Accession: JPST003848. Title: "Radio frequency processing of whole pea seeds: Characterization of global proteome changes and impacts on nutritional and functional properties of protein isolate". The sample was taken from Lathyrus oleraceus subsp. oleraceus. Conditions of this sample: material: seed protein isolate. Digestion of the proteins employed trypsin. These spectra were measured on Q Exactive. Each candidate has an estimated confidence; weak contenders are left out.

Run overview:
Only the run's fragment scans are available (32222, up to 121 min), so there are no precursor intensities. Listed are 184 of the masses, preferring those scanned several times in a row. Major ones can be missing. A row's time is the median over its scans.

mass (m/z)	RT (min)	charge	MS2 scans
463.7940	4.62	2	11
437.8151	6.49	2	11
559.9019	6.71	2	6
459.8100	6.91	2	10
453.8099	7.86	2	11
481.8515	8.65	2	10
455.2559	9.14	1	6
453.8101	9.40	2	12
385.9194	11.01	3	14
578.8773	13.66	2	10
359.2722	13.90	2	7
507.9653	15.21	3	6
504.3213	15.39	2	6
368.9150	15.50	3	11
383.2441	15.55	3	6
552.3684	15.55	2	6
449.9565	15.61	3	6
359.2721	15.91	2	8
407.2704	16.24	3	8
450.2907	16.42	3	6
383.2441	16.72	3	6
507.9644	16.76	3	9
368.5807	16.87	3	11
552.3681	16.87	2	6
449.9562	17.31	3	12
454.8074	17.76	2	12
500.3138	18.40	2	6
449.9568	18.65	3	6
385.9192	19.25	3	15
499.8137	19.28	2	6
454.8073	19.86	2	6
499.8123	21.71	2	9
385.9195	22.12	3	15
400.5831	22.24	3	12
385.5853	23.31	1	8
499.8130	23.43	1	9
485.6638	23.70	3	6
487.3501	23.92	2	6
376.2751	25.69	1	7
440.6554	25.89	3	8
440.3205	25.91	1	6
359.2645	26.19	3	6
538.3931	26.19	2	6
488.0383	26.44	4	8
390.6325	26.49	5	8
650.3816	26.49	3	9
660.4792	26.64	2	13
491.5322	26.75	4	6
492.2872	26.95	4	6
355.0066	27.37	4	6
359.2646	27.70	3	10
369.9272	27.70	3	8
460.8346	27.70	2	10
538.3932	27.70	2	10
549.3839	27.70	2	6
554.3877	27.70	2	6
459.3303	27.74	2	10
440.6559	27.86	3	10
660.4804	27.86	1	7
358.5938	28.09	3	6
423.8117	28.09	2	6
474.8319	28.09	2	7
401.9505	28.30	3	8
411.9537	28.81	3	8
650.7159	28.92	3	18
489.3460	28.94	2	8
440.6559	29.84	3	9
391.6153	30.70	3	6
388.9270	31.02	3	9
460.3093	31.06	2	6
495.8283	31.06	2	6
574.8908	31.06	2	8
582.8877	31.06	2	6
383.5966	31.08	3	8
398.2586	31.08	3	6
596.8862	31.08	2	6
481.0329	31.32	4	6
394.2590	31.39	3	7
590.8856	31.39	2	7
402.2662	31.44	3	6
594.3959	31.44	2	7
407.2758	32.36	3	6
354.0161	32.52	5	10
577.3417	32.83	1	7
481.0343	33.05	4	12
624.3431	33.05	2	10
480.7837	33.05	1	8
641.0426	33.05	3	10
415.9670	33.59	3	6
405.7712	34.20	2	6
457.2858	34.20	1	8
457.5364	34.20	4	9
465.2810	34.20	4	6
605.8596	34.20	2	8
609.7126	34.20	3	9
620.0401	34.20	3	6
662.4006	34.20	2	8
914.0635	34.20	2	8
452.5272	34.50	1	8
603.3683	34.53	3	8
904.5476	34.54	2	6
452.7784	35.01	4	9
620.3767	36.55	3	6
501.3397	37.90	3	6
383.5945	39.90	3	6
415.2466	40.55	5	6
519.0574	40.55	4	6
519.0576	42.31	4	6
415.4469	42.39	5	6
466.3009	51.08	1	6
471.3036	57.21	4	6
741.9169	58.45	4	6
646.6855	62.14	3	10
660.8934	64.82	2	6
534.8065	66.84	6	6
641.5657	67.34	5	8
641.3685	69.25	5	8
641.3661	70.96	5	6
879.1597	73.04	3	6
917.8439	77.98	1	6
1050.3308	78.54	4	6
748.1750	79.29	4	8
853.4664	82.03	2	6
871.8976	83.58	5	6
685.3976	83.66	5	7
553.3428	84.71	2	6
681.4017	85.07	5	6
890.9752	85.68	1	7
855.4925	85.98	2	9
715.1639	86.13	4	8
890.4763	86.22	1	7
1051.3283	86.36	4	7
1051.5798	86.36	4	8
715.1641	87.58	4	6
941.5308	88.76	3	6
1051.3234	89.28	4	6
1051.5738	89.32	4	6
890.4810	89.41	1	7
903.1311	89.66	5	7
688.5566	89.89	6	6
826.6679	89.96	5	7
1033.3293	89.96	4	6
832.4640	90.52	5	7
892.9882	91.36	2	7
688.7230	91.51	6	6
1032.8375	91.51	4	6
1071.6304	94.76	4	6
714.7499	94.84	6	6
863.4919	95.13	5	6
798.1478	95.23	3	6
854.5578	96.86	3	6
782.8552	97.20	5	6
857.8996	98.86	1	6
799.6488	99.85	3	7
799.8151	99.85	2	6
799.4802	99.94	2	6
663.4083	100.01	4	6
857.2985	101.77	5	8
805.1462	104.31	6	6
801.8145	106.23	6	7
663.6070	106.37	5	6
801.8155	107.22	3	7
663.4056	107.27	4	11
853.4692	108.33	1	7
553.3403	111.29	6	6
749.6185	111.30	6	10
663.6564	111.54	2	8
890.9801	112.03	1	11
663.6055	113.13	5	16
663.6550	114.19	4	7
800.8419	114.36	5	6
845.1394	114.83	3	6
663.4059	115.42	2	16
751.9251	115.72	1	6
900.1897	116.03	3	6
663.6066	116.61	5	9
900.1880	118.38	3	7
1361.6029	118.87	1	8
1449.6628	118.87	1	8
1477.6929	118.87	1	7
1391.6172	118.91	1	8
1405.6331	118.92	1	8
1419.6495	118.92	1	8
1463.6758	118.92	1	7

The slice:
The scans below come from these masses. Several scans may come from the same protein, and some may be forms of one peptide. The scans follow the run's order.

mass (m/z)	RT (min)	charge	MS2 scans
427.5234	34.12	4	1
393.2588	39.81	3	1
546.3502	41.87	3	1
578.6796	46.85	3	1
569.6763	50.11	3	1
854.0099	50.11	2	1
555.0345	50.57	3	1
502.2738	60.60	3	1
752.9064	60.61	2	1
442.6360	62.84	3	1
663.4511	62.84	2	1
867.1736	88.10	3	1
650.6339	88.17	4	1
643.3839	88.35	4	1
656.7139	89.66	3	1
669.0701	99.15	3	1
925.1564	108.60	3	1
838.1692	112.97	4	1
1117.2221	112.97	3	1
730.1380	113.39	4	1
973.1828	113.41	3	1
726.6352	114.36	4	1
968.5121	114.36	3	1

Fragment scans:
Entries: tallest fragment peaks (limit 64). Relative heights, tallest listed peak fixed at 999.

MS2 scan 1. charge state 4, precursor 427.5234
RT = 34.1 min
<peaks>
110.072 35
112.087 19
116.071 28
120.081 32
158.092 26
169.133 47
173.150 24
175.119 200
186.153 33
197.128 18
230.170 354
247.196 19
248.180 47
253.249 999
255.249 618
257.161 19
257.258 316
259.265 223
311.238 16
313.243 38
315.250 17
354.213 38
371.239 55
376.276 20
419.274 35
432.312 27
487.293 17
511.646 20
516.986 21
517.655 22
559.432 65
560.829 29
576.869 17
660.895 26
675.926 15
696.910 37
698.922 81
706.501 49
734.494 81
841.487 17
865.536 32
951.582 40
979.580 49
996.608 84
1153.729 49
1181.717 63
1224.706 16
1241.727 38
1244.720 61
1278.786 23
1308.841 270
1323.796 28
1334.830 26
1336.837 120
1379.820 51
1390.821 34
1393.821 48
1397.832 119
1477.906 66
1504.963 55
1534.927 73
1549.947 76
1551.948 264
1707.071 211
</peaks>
Leading candidate: [TMT6plex]-K[TMT6plex]FMNK[TMT6plex]PVR (fairly confident)
Peak identities: [(112.087, "immonium R-17"), (120.081, "immonium F"), (158.092, "y1-17"), (175.119, "y1"), (230.170, "intact tag"), (257.161, "y2-17"), (354.213, "y3-17"), (371.239, "y3"), (487.293, "y6^2"), (559.432, "a1"), (560.829, "y7^2"), (706.501, "a2"), (734.494, "b2"), (865.536, "b3"), (951.582, "a4"), (979.580, "b4"), (1308.841, "a5"), (1336.837, "b5"), (1707.071, "parent")]

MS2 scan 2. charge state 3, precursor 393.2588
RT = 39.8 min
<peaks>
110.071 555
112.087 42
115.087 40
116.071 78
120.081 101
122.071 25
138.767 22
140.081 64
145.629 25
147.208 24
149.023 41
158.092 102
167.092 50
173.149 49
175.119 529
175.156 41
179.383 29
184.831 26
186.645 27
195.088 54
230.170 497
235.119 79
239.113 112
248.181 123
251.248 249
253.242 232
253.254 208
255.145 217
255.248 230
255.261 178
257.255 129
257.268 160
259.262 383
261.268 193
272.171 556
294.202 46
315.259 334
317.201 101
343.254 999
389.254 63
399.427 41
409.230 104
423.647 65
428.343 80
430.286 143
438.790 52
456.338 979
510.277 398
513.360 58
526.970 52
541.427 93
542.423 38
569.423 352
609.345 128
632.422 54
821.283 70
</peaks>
Leading candidate: [TMT6plex]-IILVTHPR (confident)
Peak identities: [(110.071, "immonium H"), (112.087, "immonium R-17"), (158.092, "y1-17"), (175.119, "y1"), (230.170, "intact tag"), (235.119, "internal HP"), (239.113, "internal TH"), (255.145, "y2-17"), (272.171, "y2"), (315.259, "a1"), (343.254, "b1"), (409.230, "y3"), (428.343, "a2"), (456.338, "b2"), (510.277, "y4"), (541.427, "a3"), (569.423, "b3"), (609.345, "y5")]

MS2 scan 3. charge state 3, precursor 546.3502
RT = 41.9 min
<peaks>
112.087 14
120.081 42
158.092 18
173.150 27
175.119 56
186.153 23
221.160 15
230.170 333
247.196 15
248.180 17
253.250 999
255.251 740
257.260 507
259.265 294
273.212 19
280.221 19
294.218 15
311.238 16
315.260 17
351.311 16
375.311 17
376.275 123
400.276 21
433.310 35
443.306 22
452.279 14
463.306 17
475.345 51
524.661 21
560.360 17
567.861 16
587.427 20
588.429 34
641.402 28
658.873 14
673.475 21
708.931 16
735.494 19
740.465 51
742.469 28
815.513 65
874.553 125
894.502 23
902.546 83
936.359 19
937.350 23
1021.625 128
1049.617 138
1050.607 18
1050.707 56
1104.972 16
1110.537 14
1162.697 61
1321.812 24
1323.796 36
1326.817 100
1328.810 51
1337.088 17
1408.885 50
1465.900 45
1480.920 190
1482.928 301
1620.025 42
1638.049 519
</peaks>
Leading candidate: [TMT6plex]-K[TMT6plex]NNSFLVK[TMT6plex] (fairly confident)
Peak identities: [(120.081, "immonium F"), (230.170, "intact tag"), (294.218, "b1^2"), (376.275, "y1"), (475.345, "y2"), (587.427, "b1"), (588.429, "y3"), (673.475, "a2"), (735.494, "y4"), (815.513, "b3"), (874.553, "a4"), (902.546, "b4"), (1021.625, "a5"), (1049.617, "b5"), (1050.607, "y7"), (1162.697, "b6")]

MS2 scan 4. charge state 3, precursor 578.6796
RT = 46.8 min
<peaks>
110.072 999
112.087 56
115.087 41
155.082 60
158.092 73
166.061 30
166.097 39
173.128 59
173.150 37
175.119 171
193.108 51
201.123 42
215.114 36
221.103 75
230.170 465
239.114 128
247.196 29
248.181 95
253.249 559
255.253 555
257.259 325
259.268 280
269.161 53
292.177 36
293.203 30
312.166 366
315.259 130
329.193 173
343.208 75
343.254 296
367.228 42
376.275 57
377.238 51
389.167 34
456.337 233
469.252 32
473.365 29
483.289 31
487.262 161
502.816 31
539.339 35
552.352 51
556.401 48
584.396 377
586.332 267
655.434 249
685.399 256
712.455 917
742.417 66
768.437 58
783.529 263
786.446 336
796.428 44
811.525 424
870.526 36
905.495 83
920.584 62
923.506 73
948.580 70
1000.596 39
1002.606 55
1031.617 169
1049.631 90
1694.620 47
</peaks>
Leading candidate: [TMT6plex]-ILQAGVHTVVGTPGR (confident)
Peak identities: [(110.072, "immonium H"), (112.087, "immonium R-17"), (155.082, "internal PG"), (158.092, "y1-17"), (173.128, "internal TV-28"), (175.119, "y1"), (201.123, "internal TV"), (215.114, "y2-17"), (221.103, "internal HT-18"), (230.170, "intact tag"), (239.114, "internal HT"), (312.166, "y3-17"), (315.259, "a1"), (329.193, "y3"), (343.254, "b1"), (456.337, "b2"), (469.252, "y5-18"), (487.262, "y5"), (556.401, "a3"), (584.396, "b3"), (586.332, "y6"), (655.434, "b4"), (685.399, "y7"), (712.455, "b5"), (768.437, "y8-18"), (783.529, "a6"), (786.446, "y8"), (811.525, "b6"), (905.495, "y9-18"), (920.584, "a7"), (923.506, "y9"), (948.580, "b7"), (1031.617, "b8-18"), (1049.631, "b8")]

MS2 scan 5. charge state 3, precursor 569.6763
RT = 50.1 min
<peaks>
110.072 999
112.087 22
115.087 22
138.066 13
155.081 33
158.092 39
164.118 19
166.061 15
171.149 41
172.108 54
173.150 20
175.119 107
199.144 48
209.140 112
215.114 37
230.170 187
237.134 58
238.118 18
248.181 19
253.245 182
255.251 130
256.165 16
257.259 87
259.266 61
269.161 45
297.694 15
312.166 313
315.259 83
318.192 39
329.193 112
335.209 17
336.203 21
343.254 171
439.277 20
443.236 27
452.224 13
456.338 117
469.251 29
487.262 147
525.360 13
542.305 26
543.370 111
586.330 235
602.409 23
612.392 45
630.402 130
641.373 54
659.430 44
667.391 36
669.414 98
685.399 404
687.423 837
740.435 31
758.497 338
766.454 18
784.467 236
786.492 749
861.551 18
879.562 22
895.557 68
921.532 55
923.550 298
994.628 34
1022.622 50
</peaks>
Leading candidate: [TMT6plex]-ILSSGVHVVVGTPGR (confident)
Peak identities: [(110.072, "immonium H"), (112.087, "immonium R-17"), (155.081, "internal PG"), (158.092, "y1-17"), (171.149, "internal VV-28"), (175.119, "y1"), (199.144, "internal VV"), (209.140, "internal VH-28"), (215.114, "y2-17"), (230.170, "intact tag"), (237.134, "internal VH"), (256.165, "internal VVG"), (312.166, "y3-17"), (315.259, "a1"), (329.193, "y3"), (336.203, "internal VHV"), (343.254, "b1"), (456.338, "b2"), (469.251, "y5-18"), (487.262, "y5"), (525.360, "b3-18"), (543.370, "b3"), (586.330, "y6"), (602.409, "a4"), (612.392, "b4-18"), (630.402, "b4"), (659.430, "a5"), (667.391, "y7-18"), (669.414, "b5-18"), (685.399, "y7"), (687.423, "b5"), (758.497, "a6"), (766.454, "y8-18"), (784.467, "y8"), (786.492, "b6"), (895.557, "a7"), (921.532, "y9"), (923.550, "b7"), (994.628, "a8"), (1022.622, "b8")]

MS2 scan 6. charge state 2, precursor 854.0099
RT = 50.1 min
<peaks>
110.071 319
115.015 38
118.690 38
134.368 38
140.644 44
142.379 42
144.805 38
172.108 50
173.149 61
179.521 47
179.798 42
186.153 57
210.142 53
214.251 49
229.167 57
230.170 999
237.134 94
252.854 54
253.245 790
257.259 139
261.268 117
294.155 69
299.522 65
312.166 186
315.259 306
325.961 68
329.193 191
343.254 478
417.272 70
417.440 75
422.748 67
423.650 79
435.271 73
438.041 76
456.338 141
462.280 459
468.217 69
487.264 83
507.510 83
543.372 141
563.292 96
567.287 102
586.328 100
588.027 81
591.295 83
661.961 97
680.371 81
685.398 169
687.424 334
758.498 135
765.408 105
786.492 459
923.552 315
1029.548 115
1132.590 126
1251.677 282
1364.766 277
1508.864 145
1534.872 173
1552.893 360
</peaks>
The same neutral mass as scan 5, in a different charge state and at about the same time. Recurring here: that scan's b3, b5, b6, b7, y3, y5, y6 and y7.
Leading candidate: [TMT6plex]-ILSSGVHVVVGTPGR (confident)
Peak identities: [(110.071, "immonium H"), (230.170, "intact tag"), (237.134, "internal VH"), (294.155, "internal GVH"), (312.166, "y3-17"), (315.259, "a1"), (329.193, "y3"), (343.254, "b1"), (435.271, "internal VHVV"), (456.338, "b2"), (462.280, "b7^2"), (487.264, "y5"), (543.372, "b3"), (586.328, "y6"), (685.398, "y7"), (687.424, "b5"), (758.498, "a6"), (786.492, "b6"), (923.552, "b7"), (1251.677, "y13"), (1364.766, "y14")]

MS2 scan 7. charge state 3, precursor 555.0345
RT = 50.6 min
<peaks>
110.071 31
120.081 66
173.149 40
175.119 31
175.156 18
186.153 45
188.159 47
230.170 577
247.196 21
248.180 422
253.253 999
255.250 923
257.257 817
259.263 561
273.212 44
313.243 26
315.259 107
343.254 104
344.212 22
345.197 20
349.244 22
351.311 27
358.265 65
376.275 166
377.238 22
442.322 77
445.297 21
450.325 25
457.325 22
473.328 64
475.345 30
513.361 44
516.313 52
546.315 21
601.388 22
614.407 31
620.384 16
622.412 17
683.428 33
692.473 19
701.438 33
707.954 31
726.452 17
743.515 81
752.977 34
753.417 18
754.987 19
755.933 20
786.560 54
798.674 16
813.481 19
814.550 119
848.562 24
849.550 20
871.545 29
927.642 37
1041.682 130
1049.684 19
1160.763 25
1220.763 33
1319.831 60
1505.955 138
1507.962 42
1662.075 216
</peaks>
Leading candidate: [TMT6plex]-K[TMT6plex]GVAINFVK[TMT6plex] (fairly confident)
Peak identities: [(120.081, "immonium F"), (230.170, "intact tag"), (358.265, "y1-18"), (376.275, "y1"), (475.345, "y2"), (622.412, "y3"), (743.515, "b3"), (786.560, "a4"), (814.550, "b4"), (849.550, "y5"), (927.642, "b5"), (1041.682, "b6")]

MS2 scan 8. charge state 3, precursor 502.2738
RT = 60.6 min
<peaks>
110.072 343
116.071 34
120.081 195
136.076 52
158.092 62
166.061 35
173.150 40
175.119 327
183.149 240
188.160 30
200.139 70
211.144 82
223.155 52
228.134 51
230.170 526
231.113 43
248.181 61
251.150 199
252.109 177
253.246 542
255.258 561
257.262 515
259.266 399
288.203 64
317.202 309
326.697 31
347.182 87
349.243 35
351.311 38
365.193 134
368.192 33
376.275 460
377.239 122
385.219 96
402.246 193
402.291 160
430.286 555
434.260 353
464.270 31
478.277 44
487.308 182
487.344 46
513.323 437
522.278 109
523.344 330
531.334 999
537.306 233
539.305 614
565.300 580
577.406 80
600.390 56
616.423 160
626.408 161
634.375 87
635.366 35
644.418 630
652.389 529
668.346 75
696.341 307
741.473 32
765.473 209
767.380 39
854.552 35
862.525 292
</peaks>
Leading candidate: [TMT6plex]-FGMMASQFK[TMT6plex] (confident)
Peak identities: [(120.081, "immonium F"), (230.170, "intact tag"), (349.243, "a1"), (376.275, "y1"), (377.239, "b1"), (434.260, "b2"), (523.344, "y2"), (537.306, "a3"), (565.300, "b3"), (634.375, "y3-17"), (668.346, "a4"), (696.341, "b4"), (767.380, "b5")]

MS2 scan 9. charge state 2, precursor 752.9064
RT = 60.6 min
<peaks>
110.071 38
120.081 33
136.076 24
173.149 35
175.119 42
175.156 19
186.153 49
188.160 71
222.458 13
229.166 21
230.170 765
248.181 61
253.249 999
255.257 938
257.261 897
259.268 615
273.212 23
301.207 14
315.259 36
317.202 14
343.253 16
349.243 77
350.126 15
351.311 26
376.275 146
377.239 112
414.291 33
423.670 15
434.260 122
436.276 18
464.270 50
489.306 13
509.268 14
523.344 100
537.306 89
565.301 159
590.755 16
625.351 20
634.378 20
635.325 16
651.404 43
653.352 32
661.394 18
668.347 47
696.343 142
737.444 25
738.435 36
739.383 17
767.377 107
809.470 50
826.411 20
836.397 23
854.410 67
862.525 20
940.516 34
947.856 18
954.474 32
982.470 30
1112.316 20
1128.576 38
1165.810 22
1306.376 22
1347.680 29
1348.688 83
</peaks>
The same neutral mass as scan 8, at another charge and at about the same time. The peaks in common include scan 8's b1, b2, b3, b4, b5, y1 and y2.
Leading candidate: [TMT6plex]-FGMMASQFK[TMT6plex] (confident)
Peak identities: [(120.081, "immonium F"), (230.170, "intact tag"), (349.243, "a1"), (376.275, "y1"), (377.239, "b1"), (434.260, "b2"), (523.344, "y2"), (537.306, "a3"), (565.301, "b3"), (634.378, "y3-17"), (651.404, "y3"), (668.347, "a4"), (696.343, "b4"), (738.435, "y4"), (739.383, "a5"), (767.377, "b5"), (809.470, "y5"), (826.411, "a6"), (836.397, "b6-18"), (854.410, "b6"), (940.516, "y6"), (954.474, "a7"), (982.470, "b7"), (1128.576, "y8")]

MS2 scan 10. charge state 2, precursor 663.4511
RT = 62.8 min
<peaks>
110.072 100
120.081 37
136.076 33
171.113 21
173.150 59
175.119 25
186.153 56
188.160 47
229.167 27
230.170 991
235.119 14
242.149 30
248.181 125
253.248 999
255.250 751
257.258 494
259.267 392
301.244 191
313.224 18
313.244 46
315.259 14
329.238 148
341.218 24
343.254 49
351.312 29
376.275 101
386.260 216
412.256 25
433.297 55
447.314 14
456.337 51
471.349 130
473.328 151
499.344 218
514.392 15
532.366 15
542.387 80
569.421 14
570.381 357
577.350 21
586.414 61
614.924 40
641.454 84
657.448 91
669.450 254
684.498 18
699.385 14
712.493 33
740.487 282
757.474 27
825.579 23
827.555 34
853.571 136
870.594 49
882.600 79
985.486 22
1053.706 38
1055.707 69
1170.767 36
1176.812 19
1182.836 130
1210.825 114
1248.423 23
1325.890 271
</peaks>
Leading candidate: [TMT6plex]-VGLAVALK[TMT6plex]P (confident)
Peak identities: [(230.170, "intact tag"), (242.149, "internal GLA"), (301.244, "a1"), (329.238, "b1"), (341.218, "internal GLAV"), (386.260, "b2"), (471.349, "a3"), (473.328, "y2"), (499.344, "b3"), (542.387, "a4"), (570.381, "b4"), (586.414, "y3"), (641.454, "a5"), (657.448, "y4"), (669.450, "b5"), (712.493, "a6"), (740.487, "b6"), (825.579, "a7"), (827.555, "y6"), (853.571, "b7"), (1182.836, "a8"), (1210.825, "b8"), (1325.890, "parent")]

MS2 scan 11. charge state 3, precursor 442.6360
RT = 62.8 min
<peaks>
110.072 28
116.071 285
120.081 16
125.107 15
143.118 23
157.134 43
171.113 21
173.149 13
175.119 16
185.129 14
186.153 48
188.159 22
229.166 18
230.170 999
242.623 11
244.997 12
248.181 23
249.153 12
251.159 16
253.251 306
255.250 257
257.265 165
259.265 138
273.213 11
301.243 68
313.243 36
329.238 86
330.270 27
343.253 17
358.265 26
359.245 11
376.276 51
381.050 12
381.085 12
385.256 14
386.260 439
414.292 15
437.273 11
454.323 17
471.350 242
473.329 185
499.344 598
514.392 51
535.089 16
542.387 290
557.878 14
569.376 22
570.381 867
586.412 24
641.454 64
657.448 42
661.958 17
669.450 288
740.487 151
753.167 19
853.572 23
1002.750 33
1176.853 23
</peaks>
The same neutral mass as scan 10, in a different charge state and at about the same time. Recurring here: that scan's b3, b4, b5, b6, b7, y2, y3 and y4.
Leading candidate: [TMT6plex]-VGLAVALK[TMT6plex]P (confident)
Peak identities: [(116.071, "y1"), (143.118, "internal GL-28"), (157.134, "internal LA-28"), (171.113, "internal GL"), (185.129, "internal LA"), (230.170, "intact tag"), (301.243, "a1"), (329.238, "b1"), (358.265, "a2"), (386.260, "b2"), (471.350, "a3"), (473.329, "y2"), (499.344, "b3"), (542.387, "a4"), (570.381, "b4"), (586.412, "y3"), (641.454, "a5"), (657.448, "y4"), (669.450, "b5"), (740.487, "b6"), (853.572, "b7")]

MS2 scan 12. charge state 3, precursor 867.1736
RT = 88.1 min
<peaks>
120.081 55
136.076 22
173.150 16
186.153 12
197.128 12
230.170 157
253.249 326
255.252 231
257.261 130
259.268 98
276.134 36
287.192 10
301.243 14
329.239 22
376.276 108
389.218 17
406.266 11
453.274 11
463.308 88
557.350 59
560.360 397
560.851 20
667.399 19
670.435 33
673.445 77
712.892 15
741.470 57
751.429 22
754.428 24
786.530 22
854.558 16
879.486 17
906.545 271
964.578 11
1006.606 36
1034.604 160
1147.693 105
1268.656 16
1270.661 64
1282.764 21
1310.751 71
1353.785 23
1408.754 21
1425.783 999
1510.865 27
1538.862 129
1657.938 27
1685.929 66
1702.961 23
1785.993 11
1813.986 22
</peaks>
Leading candidate: [TMT6plex]-GFK[TMT6plex]DQIYDIFQLLPSK[TMT6plex] (confident)
Peak identities: [(120.081, "immonium F"), (136.076, "immonium Y"), (230.170, "intact tag"), (276.134, "internal FQ"), (287.192, "b1"), (376.276, "y1"), (389.218, "internal IFQ"), (406.266, "a2"), (463.308, "y2"), (560.360, "y3"), (673.445, "y4"), (786.530, "y5"), (906.545, "b4"), (1006.606, "a5"), (1034.604, "b5"), (1147.693, "b6"), (1282.764, "a7"), (1310.751, "b7"), (1408.754, "b8-17"), (1425.783, "b8"), (1510.865, "a9"), (1538.862, "b9"), (1657.938, "a10"), (1685.929, "b10"), (1785.993, "a11"), (1813.986, "b11")]

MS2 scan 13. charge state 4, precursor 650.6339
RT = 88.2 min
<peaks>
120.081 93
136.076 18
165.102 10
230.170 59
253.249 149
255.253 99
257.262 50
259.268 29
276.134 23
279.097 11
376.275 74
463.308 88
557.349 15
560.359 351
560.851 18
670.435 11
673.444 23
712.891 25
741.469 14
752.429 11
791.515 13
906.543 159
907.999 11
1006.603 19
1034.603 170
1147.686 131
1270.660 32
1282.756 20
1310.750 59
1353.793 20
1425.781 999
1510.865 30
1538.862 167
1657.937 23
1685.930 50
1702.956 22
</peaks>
Same neutral mass as scan 12, in a different charge state and at about the same time. Recurring here: scan 12's b7, b8, b9, b10, y1, y2, y3 and y4.
Leading candidate: [TMT6plex]-GFK[TMT6plex]DQIYDIFQLLPSK[TMT6plex] (confident)
Peak identities: [(120.081, "immonium F"), (136.076, "immonium Y"), (230.170, "intact tag"), (276.134, "internal FQ"), (279.097, "internal YD"), (376.275, "y1"), (463.308, "y2"), (560.359, "y3"), (673.444, "y4"), (791.515, "b3"), (906.543, "b4"), (1006.603, "a5"), (1034.603, "b5"), (1147.686, "b6"), (1282.756, "a7"), (1310.750, "b7"), (1425.781, "b8"), (1510.865, "a9"), (1538.862, "b9"), (1657.937, "a10"), (1685.930, "b10")]

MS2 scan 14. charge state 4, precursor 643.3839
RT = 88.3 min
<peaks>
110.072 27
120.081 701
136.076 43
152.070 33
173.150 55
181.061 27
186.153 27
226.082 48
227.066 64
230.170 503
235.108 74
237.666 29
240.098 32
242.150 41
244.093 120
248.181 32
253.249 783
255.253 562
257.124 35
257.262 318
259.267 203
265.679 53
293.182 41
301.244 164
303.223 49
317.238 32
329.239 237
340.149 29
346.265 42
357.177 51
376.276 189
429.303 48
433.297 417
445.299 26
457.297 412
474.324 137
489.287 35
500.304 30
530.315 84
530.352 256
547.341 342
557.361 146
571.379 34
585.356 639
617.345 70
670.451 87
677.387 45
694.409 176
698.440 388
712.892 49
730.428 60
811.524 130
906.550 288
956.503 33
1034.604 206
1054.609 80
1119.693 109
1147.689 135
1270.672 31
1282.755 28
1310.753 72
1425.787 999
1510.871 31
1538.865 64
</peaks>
Leading candidate: [TMT6plex]-GFK[TMT6plex]DQIYDIFQLLPGK[TMT6plex] via the M+1 peak (confident)
Peak identities: [(120.081, "immonium F"), (136.076, "immonium Y"), (230.170, "intact tag"), (265.679, "y3^2"), (357.177, "internal DQI"), (376.276, "y1"), (433.297, "y2"), (530.352, "y3"), (906.550, "b4"), (1034.604, "b5"), (1119.693, "a6"), (1147.689, "b6"), (1282.755, "a7"), (1310.753, "b7"), (1425.787, "b8"), (1510.871, "a9"), (1538.865, "b9")]

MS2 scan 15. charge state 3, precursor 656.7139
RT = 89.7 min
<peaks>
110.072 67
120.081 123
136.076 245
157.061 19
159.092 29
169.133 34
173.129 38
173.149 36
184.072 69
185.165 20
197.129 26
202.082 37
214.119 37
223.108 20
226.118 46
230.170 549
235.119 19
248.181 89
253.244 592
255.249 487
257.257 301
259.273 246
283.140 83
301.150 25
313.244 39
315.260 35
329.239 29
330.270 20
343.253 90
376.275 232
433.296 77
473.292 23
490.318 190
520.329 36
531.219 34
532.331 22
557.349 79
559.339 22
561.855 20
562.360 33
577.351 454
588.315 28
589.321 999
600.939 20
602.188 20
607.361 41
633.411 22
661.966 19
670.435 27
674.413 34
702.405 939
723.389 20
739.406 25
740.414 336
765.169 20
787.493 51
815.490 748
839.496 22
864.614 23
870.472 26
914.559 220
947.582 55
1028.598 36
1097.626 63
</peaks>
Leading candidate: [TMT6plex]-LMDLIVNSLYSNK[TMT6plex] (confident)
Peak identities: [(136.076, "immonium Y"), (184.072, "internal NS-18"), (202.082, "internal NS"), (214.119, "internal VN"), (230.170, "intact tag"), (283.140, "internal VNS-18"), (301.150, "internal VNS"), (315.260, "a1"), (343.253, "b1"), (376.275, "y1"), (473.292, "y2-17"), (490.318, "y2"), (559.339, "y3-18"), (577.351, "y3"), (589.321, "b3"), (674.413, "a4"), (702.405, "b4"), (723.389, "y4-17"), (739.406, "y11-17^2"), (740.414, "y4"), (787.493, "a5"), (815.490, "b5"), (914.559, "b6"), (1028.598, "b7"), (1097.626, "b8-18")]

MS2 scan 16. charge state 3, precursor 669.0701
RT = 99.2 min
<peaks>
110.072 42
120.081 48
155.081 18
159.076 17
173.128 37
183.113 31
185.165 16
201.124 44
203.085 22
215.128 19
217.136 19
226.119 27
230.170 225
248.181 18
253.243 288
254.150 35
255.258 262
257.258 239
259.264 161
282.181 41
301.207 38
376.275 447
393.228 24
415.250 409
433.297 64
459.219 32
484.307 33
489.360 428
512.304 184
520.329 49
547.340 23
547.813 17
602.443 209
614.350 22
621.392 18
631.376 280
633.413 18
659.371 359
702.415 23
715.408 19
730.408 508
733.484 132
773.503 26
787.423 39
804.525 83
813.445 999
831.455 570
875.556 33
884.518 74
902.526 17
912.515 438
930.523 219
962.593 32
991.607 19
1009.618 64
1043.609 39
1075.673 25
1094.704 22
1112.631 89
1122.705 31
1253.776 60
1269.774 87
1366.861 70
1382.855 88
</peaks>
Leading candidate: [TMT6plex]-ANPFATVLSAAMLLK[TMT6plex] (confident)
Peak identities: [(120.081, "immonium F"), (159.076, "internal SA"), (173.128, "internal TV-28"), (183.113, "internal TV-18"), (201.124, "internal TV"), (203.085, "internal AM"), (230.170, "intact tag"), (301.207, "b1"), (376.275, "y1"), (415.250, "b2"), (484.307, "a3"), (489.360, "y2"), (512.304, "b3"), (602.443, "y3"), (631.376, "a4"), (659.371, "b4"), (702.415, "a5"), (730.408, "b5"), (733.484, "y4"), (804.525, "y5"), (813.445, "b6-18"), (831.455, "b6"), (875.556, "y6"), (902.526, "a7"), (912.515, "b7-18"), (930.523, "b7"), (962.593, "y7"), (1043.609, "b8"), (1075.673, "y8"), (1112.631, "b9-18")]

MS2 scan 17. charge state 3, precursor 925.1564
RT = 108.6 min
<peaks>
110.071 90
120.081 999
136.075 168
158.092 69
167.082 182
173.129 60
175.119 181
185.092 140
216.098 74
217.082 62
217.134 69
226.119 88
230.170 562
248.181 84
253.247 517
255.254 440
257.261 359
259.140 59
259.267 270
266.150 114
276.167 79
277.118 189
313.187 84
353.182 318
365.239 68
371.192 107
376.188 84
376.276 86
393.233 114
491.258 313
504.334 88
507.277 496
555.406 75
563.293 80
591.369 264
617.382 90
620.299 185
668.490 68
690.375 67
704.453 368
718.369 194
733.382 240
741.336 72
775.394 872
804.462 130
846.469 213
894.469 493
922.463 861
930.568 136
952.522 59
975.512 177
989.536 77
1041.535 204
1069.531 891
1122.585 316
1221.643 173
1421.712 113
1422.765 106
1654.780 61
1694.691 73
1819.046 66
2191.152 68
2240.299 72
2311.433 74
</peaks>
Leading candidate: [TMT6plex]-YNPNGFFPSVSIVFEILESQTR (confident)
Peak identities: [(120.081, "immonium F"), (136.075, "immonium Y"), (158.092, "y1-17"), (167.082, "internal PS-18"), (175.119, "y1"), (185.092, "internal PS"), (216.098, "internal SQ"), (217.082, "internal ES"), (230.170, "intact tag"), (259.140, "y2-17"), (276.167, "y2"), (277.118, "internal FE"), (365.239, "a1"), (371.192, "internal PSVS"), (376.188, "internal VFE"), (393.233, "b1"), (491.258, "y4"), (507.277, "b2"), (620.299, "y5"), (690.375, "a4"), (718.369, "b4"), (733.382, "y6"), (775.394, "b5"), (846.469, "y7"), (894.469, "a6"), (922.463, "b6"), (975.512, "y8"), (1041.535, "a7"), (1069.531, "b7"), (1122.585, "y9"), (1221.643, "y10"), (1421.712, "b11-18")]

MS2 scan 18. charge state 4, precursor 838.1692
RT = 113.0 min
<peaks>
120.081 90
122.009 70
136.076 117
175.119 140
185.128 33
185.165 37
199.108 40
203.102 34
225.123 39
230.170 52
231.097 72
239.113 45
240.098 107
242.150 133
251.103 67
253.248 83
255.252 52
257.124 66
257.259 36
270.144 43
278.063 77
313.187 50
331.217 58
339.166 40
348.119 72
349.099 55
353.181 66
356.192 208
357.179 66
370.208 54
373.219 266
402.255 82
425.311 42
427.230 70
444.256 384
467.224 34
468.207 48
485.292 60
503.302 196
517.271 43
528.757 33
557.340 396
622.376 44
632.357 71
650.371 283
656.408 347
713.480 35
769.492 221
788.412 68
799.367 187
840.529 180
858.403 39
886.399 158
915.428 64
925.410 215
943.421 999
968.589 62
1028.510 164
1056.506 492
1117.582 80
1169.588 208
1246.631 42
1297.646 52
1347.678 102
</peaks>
Leading candidate: [+229.1629]-TATFC[+45.9877]SGILQQLDYSVTEC[+45.9877]QALVLAPTR (fairly confident)
Peak identities: [(120.081, "immonium F"), (136.076, "immonium Y"), (175.119, "y1"), (185.128, "internal AL"), (199.108, "internal PT"), (203.102, "internal TE-28"), (230.170, "intact tag"), (231.097, "internal TE"), (242.150, "internal LQ"), (251.103, "internal YS"), (257.124, "internal QQ"), (270.144, "internal APT"), (278.063, "internal C[+45.9877]Q"), (313.187, "internal QAL"), (331.217, "b1"), (349.099, "internal C[+45.9877]QA"), (356.192, "y3-17"), (357.179, "internal QLD"), (370.208, "internal LQQ"), (373.219, "y3"), (402.255, "b2"), (427.230, "y4-17"), (444.256, "y4"), (485.292, "b3-18"), (503.302, "b3"), (557.340, "y5"), (622.376, "a4"), (632.357, "b4-18"), (650.371, "b4"), (656.408, "y6"), (769.492, "y7"), (799.367, "b5"), (840.529, "y8"), (858.403, "a6"), (886.399, "b6"), (915.428, "a7"), (925.410, "b7-18"), (943.421, "b7"), (968.589, "y9"), (1028.510, "a8"), (1056.506, "b8"), (1117.582, "y10"), (1169.588, "b9"), (1246.631, "y11"), (1297.646, "b10"), (1347.678, "y12")]

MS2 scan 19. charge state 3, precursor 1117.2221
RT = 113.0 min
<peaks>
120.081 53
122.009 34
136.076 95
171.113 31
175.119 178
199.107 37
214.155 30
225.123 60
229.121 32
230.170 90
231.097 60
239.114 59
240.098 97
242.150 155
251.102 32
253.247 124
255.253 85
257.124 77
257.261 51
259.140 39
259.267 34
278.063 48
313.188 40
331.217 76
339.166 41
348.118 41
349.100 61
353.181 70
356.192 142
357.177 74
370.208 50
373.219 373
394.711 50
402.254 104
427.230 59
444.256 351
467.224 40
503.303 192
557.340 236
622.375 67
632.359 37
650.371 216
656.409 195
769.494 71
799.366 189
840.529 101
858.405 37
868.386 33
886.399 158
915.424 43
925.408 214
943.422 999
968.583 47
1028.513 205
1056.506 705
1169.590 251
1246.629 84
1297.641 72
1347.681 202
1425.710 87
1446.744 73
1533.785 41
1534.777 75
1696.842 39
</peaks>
Same neutral mass as scan 18, in a different charge state and at about the same time. The peaks in common include scan 18's y4, y5, y6, y7, y8, y9, y11 and y12.
Leading candidate: [+229.1629]-TATFC[+45.9877]SGILQQLDYSVTEC[+45.9877]QALVLAPTR (fairly confident)
Peak identities: [(120.081, "immonium F"), (136.076, "immonium Y"), (171.113, "internal GI"), (175.119, "y1"), (199.107, "internal PT"), (214.155, "internal LQ-28"), (230.170, "intact tag"), (231.097, "internal TE"), (242.150, "internal LQ"), (251.102, "internal YS"), (257.124, "internal QQ"), (259.140, "y2-17"), (278.063, "internal C[+45.9877]Q"), (313.188, "internal QAL"), (331.217, "b1"), (349.100, "internal C[+45.9877]QA"), (356.192, "y3-17"), (357.177, "internal QLD"), (370.208, "internal LQQ"), (373.219, "y3"), (402.254, "b2"), (427.230, "y4-17"), (444.256, "y4"), (503.303, "b3"), (557.340, "y5"), (622.375, "a4"), (632.359, "b4-18"), (650.371, "b4"), (656.409, "y6"), (769.494, "y7"), (799.366, "b5"), (840.529, "y8"), (858.405, "a6"), (868.386, "b6-18"), (886.399, "b6"), (915.424, "a7"), (925.408, "b7-18"), (943.422, "b7"), (968.583, "y9"), (1028.513, "a8"), (1056.506, "b8"), (1169.590, "b9"), (1246.629, "y11"), (1297.641, "b10"), (1347.681, "y12"), (1425.710, "b11"), (1446.744, "y13"), (1533.785, "y14"), (1534.777, "y14 iso1"), (1696.842, "y15")]

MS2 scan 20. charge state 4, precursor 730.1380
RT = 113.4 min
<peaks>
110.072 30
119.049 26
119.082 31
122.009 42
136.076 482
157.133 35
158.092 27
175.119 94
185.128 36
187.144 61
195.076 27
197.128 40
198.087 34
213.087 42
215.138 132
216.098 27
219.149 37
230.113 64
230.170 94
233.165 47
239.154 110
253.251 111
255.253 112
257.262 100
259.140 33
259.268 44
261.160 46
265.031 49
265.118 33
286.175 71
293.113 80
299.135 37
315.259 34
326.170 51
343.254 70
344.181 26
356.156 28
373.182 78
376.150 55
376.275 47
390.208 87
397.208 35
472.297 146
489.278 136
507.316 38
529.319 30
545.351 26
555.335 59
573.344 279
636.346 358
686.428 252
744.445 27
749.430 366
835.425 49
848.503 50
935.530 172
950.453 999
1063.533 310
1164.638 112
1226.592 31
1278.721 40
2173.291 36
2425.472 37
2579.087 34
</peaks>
Leading candidate: [+229.1629]-LETLC[+45.9877]DLYETLAITQSVIFVNTR (fairly confident)
Peak identities: [(136.076, "immonium Y"), (157.133, "internal LA-28"), (158.092, "y1-17"), (175.119, "y1"), (185.128, "internal LA"), (187.144, "internal TL-28"), (197.128, "internal TL-18"), (198.087, "internal QS-18"), (215.138, "internal TL"), (216.098, "internal QS"), (230.113, "internal TQ"), (230.170, "intact tag"), (233.165, "internal IF-28"), (259.140, "y2-17"), (261.160, "internal IF"), (265.031, "internal C[+45.9877]D"), (265.118, "internal YE-28"), (286.175, "internal TLA"), (293.113, "internal YE"), (315.259, "a1"), (326.170, "internal ETL-18"), (343.254, "b1"), (344.181, "internal ETL"), (373.182, "y3-17"), (390.208, "y3"), (472.297, "b2"), (489.278, "y4"), (545.351, "a3"), (555.335, "b3-18"), (573.344, "b3"), (636.346, "y5"), (686.428, "b4"), (749.430, "y6"), (835.425, "b5"), (848.503, "y7"), (935.530, "y8"), (950.453, "b6"), (1063.533, "b7"), (1164.638, "y10"), (1226.592, "b8")]

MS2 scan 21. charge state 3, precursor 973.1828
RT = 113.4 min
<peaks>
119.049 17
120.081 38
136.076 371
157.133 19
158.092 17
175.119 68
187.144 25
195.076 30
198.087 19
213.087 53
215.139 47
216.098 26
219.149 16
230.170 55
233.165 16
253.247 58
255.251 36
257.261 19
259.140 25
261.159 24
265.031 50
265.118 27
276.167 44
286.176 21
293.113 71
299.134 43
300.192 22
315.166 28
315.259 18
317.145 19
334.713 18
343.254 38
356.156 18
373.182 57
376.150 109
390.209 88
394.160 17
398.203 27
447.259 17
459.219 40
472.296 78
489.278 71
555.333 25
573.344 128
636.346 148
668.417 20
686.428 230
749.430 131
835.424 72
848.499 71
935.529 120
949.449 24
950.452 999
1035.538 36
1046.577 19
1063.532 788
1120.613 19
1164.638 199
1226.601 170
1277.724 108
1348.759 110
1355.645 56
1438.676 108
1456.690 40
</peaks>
The same neutral mass as scan 20, at another charge and at about the same time. Recurring here: scan 20's y1, y3, y4, y5, y6, y7, y8 and y10.
Leading candidate: [+229.1629]-LETLC[+45.9877]DLYETLAITQSVIFVNTR (fairly confident)
Peak identities: [(120.081, "immonium F"), (136.076, "immonium Y"), (158.092, "y1-17"), (175.119, "y1"), (187.144, "internal TL-28"), (198.087, "internal QS-18"), (215.139, "internal TL"), (216.098, "internal QS"), (230.170, "intact tag"), (233.165, "internal IF-28"), (259.140, "y2-17"), (261.159, "internal IF"), (265.031, "internal C[+45.9877]D"), (265.118, "internal YE-28"), (276.167, "y2"), (286.176, "internal TLA"), (293.113, "internal YE"), (299.134, "internal TQS-18"), (300.192, "internal SVI"), (315.166, "internal QSV"), (315.259, "a1"), (317.145, "internal TQS"), (343.254, "b1"), (373.182, "y3-17"), (376.150, "internal YET-18"), (390.209, "y3"), (394.160, "internal YET"), (447.259, "internal SVIF"), (472.296, "b2"), (489.278, "y4"), (555.333, "b3-18"), (573.344, "b3"), (636.346, "y5"), (668.417, "b4-18"), (686.428, "b4"), (749.430, "y6"), (835.424, "b5"), (848.499, "y7"), (935.529, "y8"), (950.452, "b6"), (1035.538, "a7"), (1063.532, "b7"), (1164.638, "y10"), (1226.601, "b8"), (1277.724, "y11"), (1348.759, "y12"), (1355.645, "b9"), (1438.676, "b10-18"), (1456.690, "b10")]

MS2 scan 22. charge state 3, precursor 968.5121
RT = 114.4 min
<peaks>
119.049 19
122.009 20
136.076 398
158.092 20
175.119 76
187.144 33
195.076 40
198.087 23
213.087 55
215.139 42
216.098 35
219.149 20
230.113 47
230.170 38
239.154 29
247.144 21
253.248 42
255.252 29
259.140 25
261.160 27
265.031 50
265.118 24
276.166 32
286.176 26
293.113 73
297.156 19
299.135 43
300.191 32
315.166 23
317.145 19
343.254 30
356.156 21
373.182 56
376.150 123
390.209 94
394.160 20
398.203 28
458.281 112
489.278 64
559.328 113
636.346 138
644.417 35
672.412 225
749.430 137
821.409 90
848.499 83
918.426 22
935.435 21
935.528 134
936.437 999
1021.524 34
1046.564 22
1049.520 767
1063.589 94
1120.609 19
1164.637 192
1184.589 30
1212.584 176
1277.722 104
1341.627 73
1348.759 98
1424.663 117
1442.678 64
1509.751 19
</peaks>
Leading candidate: [+229.1629]-LDTLC[+45.9877]DLYETLAITQSVIFVNTR (fairly confident)
Peak identities: [(136.076, "immonium Y"), (158.092, "y1-17"), (175.119, "y1"), (187.144, "internal TL-28"), (198.087, "internal QS-18"), (215.139, "internal TL"), (216.098, "internal QS"), (219.149, "internal FV-28"), (230.113, "internal TQ"), (230.170, "intact tag"), (247.144, "internal FV"), (259.140, "y2-17"), (261.160, "internal IF"), (265.031, "internal C[+45.9877]D"), (265.118, "internal YE-28"), (276.166, "y2"), (286.176, "internal TLA"), (293.113, "internal YE"), (297.156, "internal QSV-18"), (299.135, "internal TQS-18"), (300.191, "internal SVI"), (315.166, "internal QSV"), (317.145, "internal TQS"), (343.254, "b1"), (373.182, "y3-17"), (376.150, "internal YET-18"), (390.209, "y3"), (394.160, "internal YET"), (458.281, "b2"), (489.278, "y4"), (559.328, "b3"), (636.346, "y5"), (644.417, "a4"), (672.412, "b4"), (749.430, "y6"), (821.409, "b5"), (848.499, "y7"), (918.426, "b6-18"), (935.528, "y8"), (936.437, "b6"), (1021.524, "a7"), (1046.564, "y9-17"), (1049.520, "b7"), (1063.589, "y9"), (1164.637, "y10"), (1184.589, "a8"), (1212.584, "b8"), (1277.722, "y11"), (1341.627, "b9"), (1348.759, "y12"), (1424.663, "b10-18"), (1442.678, "b10")]

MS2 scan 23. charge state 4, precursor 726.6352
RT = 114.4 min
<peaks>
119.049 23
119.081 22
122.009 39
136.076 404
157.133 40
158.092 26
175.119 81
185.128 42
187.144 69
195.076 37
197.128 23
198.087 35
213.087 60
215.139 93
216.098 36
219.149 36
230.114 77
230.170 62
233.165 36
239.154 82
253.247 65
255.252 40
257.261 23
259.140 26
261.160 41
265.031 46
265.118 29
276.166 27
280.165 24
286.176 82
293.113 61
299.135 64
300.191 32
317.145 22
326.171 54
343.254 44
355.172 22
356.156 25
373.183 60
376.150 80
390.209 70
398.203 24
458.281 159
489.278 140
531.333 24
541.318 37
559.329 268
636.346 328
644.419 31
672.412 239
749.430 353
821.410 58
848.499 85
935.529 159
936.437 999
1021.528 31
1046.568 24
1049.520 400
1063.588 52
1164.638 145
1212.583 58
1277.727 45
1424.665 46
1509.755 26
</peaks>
The same neutral mass as scan 22, in a different charge state and at about the same time. Shared peaks include that scan's y4, y5, y6, y7, y8, y9, y10 and y11.
Leading candidate: [+229.1629]-LDTLC[+45.9877]DLYETLAITQSVIFVNTR (fairly confident)
Peak identities: [(136.076, "immonium Y"), (157.133, "internal LA-28"), (158.092, "y1-17"), (175.119, "y1"), (185.128, "internal LA"), (187.144, "internal TL-28"), (197.128, "internal TL-18"), (198.087, "internal QS-18"), (215.139, "internal TL"), (216.098, "internal QS"), (230.114, "internal TQ"), (230.170, "intact tag"), (233.165, "internal IF-28"), (259.140, "y2-17"), (261.160, "internal IF"), (265.031, "internal C[+45.9877]D"), (265.118, "internal YE-28"), (276.166, "y2"), (286.176, "internal TLA"), (293.113, "internal YE"), (299.135, "internal TQS-18"), (300.191, "internal SVI"), (317.145, "internal TQS"), (343.254, "b1"), (373.183, "y3-17"), (390.209, "y3"), (458.281, "b2"), (489.278, "y4"), (531.333, "a3"), (541.318, "b3-18"), (559.329, "b3"), (636.346, "y5"), (644.419, "a4"), (672.412, "b4"), (749.430, "y6"), (821.410, "b5"), (848.499, "y7"), (935.529, "y8"), (936.437, "b6"), (1021.528, "a7"), (1046.568, "y9-17"), (1049.520, "b7"), (1063.588, "y9"), (1164.638, "y10"), (1212.583, "b8"), (1277.727, "y11"), (1424.665, "b10-18")]

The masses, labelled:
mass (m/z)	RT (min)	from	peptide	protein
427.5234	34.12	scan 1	[TMT6plex]-K[TMT6plex]FMNK[TMT6plex]PVR	RNA helicase (Q8H1A5)
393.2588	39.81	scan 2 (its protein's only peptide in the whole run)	[TMT6plex]-IILVTHPR	Trafficking protein particle complex subunit (A0A9D4VWM5) (rests on one peptide)
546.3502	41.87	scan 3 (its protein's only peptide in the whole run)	[TMT6plex]-K[TMT6plex]NNSFLVK[TMT6plex]	60S ribosomal protein L28-2 (A0A9D4XQ49) (rests on one peptide)
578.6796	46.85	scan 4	[TMT6plex]-ILQAGVHTVVGTPGR	a variant or close relative of RNA helicase (Q8H1A5)
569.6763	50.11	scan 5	[TMT6plex]-ILSSGVHVVVGTPGR	RNA helicase (Q8H1A5)
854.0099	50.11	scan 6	[TMT6plex]-ILSSGVHVVVGTPGR	RNA helicase (Q8H1A5)
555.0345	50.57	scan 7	[TMT6plex]-K[TMT6plex]GVAINFVK[TMT6plex]	a variant or close relative of RNA helicase (Q8H1A5)
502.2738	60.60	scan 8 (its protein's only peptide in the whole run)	[TMT6plex]-FGMMASQFK[TMT6plex]	NAD(P)H dehydrogenase (quinone) (A0A9D4VPG2) (rests on one peptide)
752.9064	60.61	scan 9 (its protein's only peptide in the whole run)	[TMT6plex]-FGMMASQFK[TMT6plex]	NAD(P)H dehydrogenase (quinone) (A0A9D4VPG2) (rests on one peptide)
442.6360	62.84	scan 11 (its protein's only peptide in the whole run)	[TMT6plex]-VGLAVALK[TMT6plex]P	Uncharacterized protein (A0A9D4XIS5) (rests on one peptide)
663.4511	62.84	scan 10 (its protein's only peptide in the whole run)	[TMT6plex]-VGLAVALK[TMT6plex]P	Uncharacterized protein (A0A9D4XIS5) (rests on one peptide)
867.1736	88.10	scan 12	[TMT6plex]-GFK[TMT6plex]DQIYDIFQLLPSK[TMT6plex]	RNA helicase (Q8H1A5)
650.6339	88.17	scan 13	[TMT6plex]-GFK[TMT6plex]DQIYDIFQLLPSK[TMT6plex]	RNA helicase (Q8H1A5)
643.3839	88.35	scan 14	[TMT6plex]-GFK[TMT6plex]DQIYDIFQLLPGK[TMT6plex] via the M+1 peak	a variant or close relative of RNA helicase (Q8H1A5)
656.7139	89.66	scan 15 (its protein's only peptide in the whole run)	[TMT6plex]-LMDLIVNSLYSNK[TMT6plex]	Histidine kinase/HSP90-like ATPase domain-containing protein (A0A9D4Y4T0) (rests on one peptide)
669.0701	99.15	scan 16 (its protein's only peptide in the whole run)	[TMT6plex]-ANPFATVLSAAMLLK[TMT6plex]	3-isopropylmalate dehydrogenase (A0A9D5AM99) (rests on one peptide)
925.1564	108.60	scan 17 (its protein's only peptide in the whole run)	[TMT6plex]-YNPNGFFPSVSIVFEILESQTR	Hydroxyisourate hydrolase (A0A9D5AV60) (rests on one peptide)
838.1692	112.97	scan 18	[+229.1629]-TATFC[+45.9877]SGILQQLDYSVTEC[+45.9877]QALVLAPTR	RNA helicase (Q8H1A5)
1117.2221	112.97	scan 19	[+229.1629]-TATFC[+45.9877]SGILQQLDYSVTEC[+45.9877]QALVLAPTR	RNA helicase (Q8H1A5)
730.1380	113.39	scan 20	[+229.1629]-LETLC[+45.9877]DLYETLAITQSVIFVNTR	a variant or close relative of RNA helicase (Q8H1A5)
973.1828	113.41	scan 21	[+229.1629]-LETLC[+45.9877]DLYETLAITQSVIFVNTR	a variant or close relative of RNA helicase (Q8H1A5)
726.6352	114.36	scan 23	[+229.1629]-LDTLC[+45.9877]DLYETLAITQSVIFVNTR	RNA helicase (Q8H1A5)
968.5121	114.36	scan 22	[+229.1629]-LDTLC[+45.9877]DLYETLAITQSVIFVNTR	RNA helicase (Q8H1A5)

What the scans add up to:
- Scans 1, 4, 5, 6, 7, 12, 13, 14, 18, 19, 20, 21, 22 and 23: 9 peptides of RNA helicase (KIW84_013648, Q8H1A5) or of its close relatives.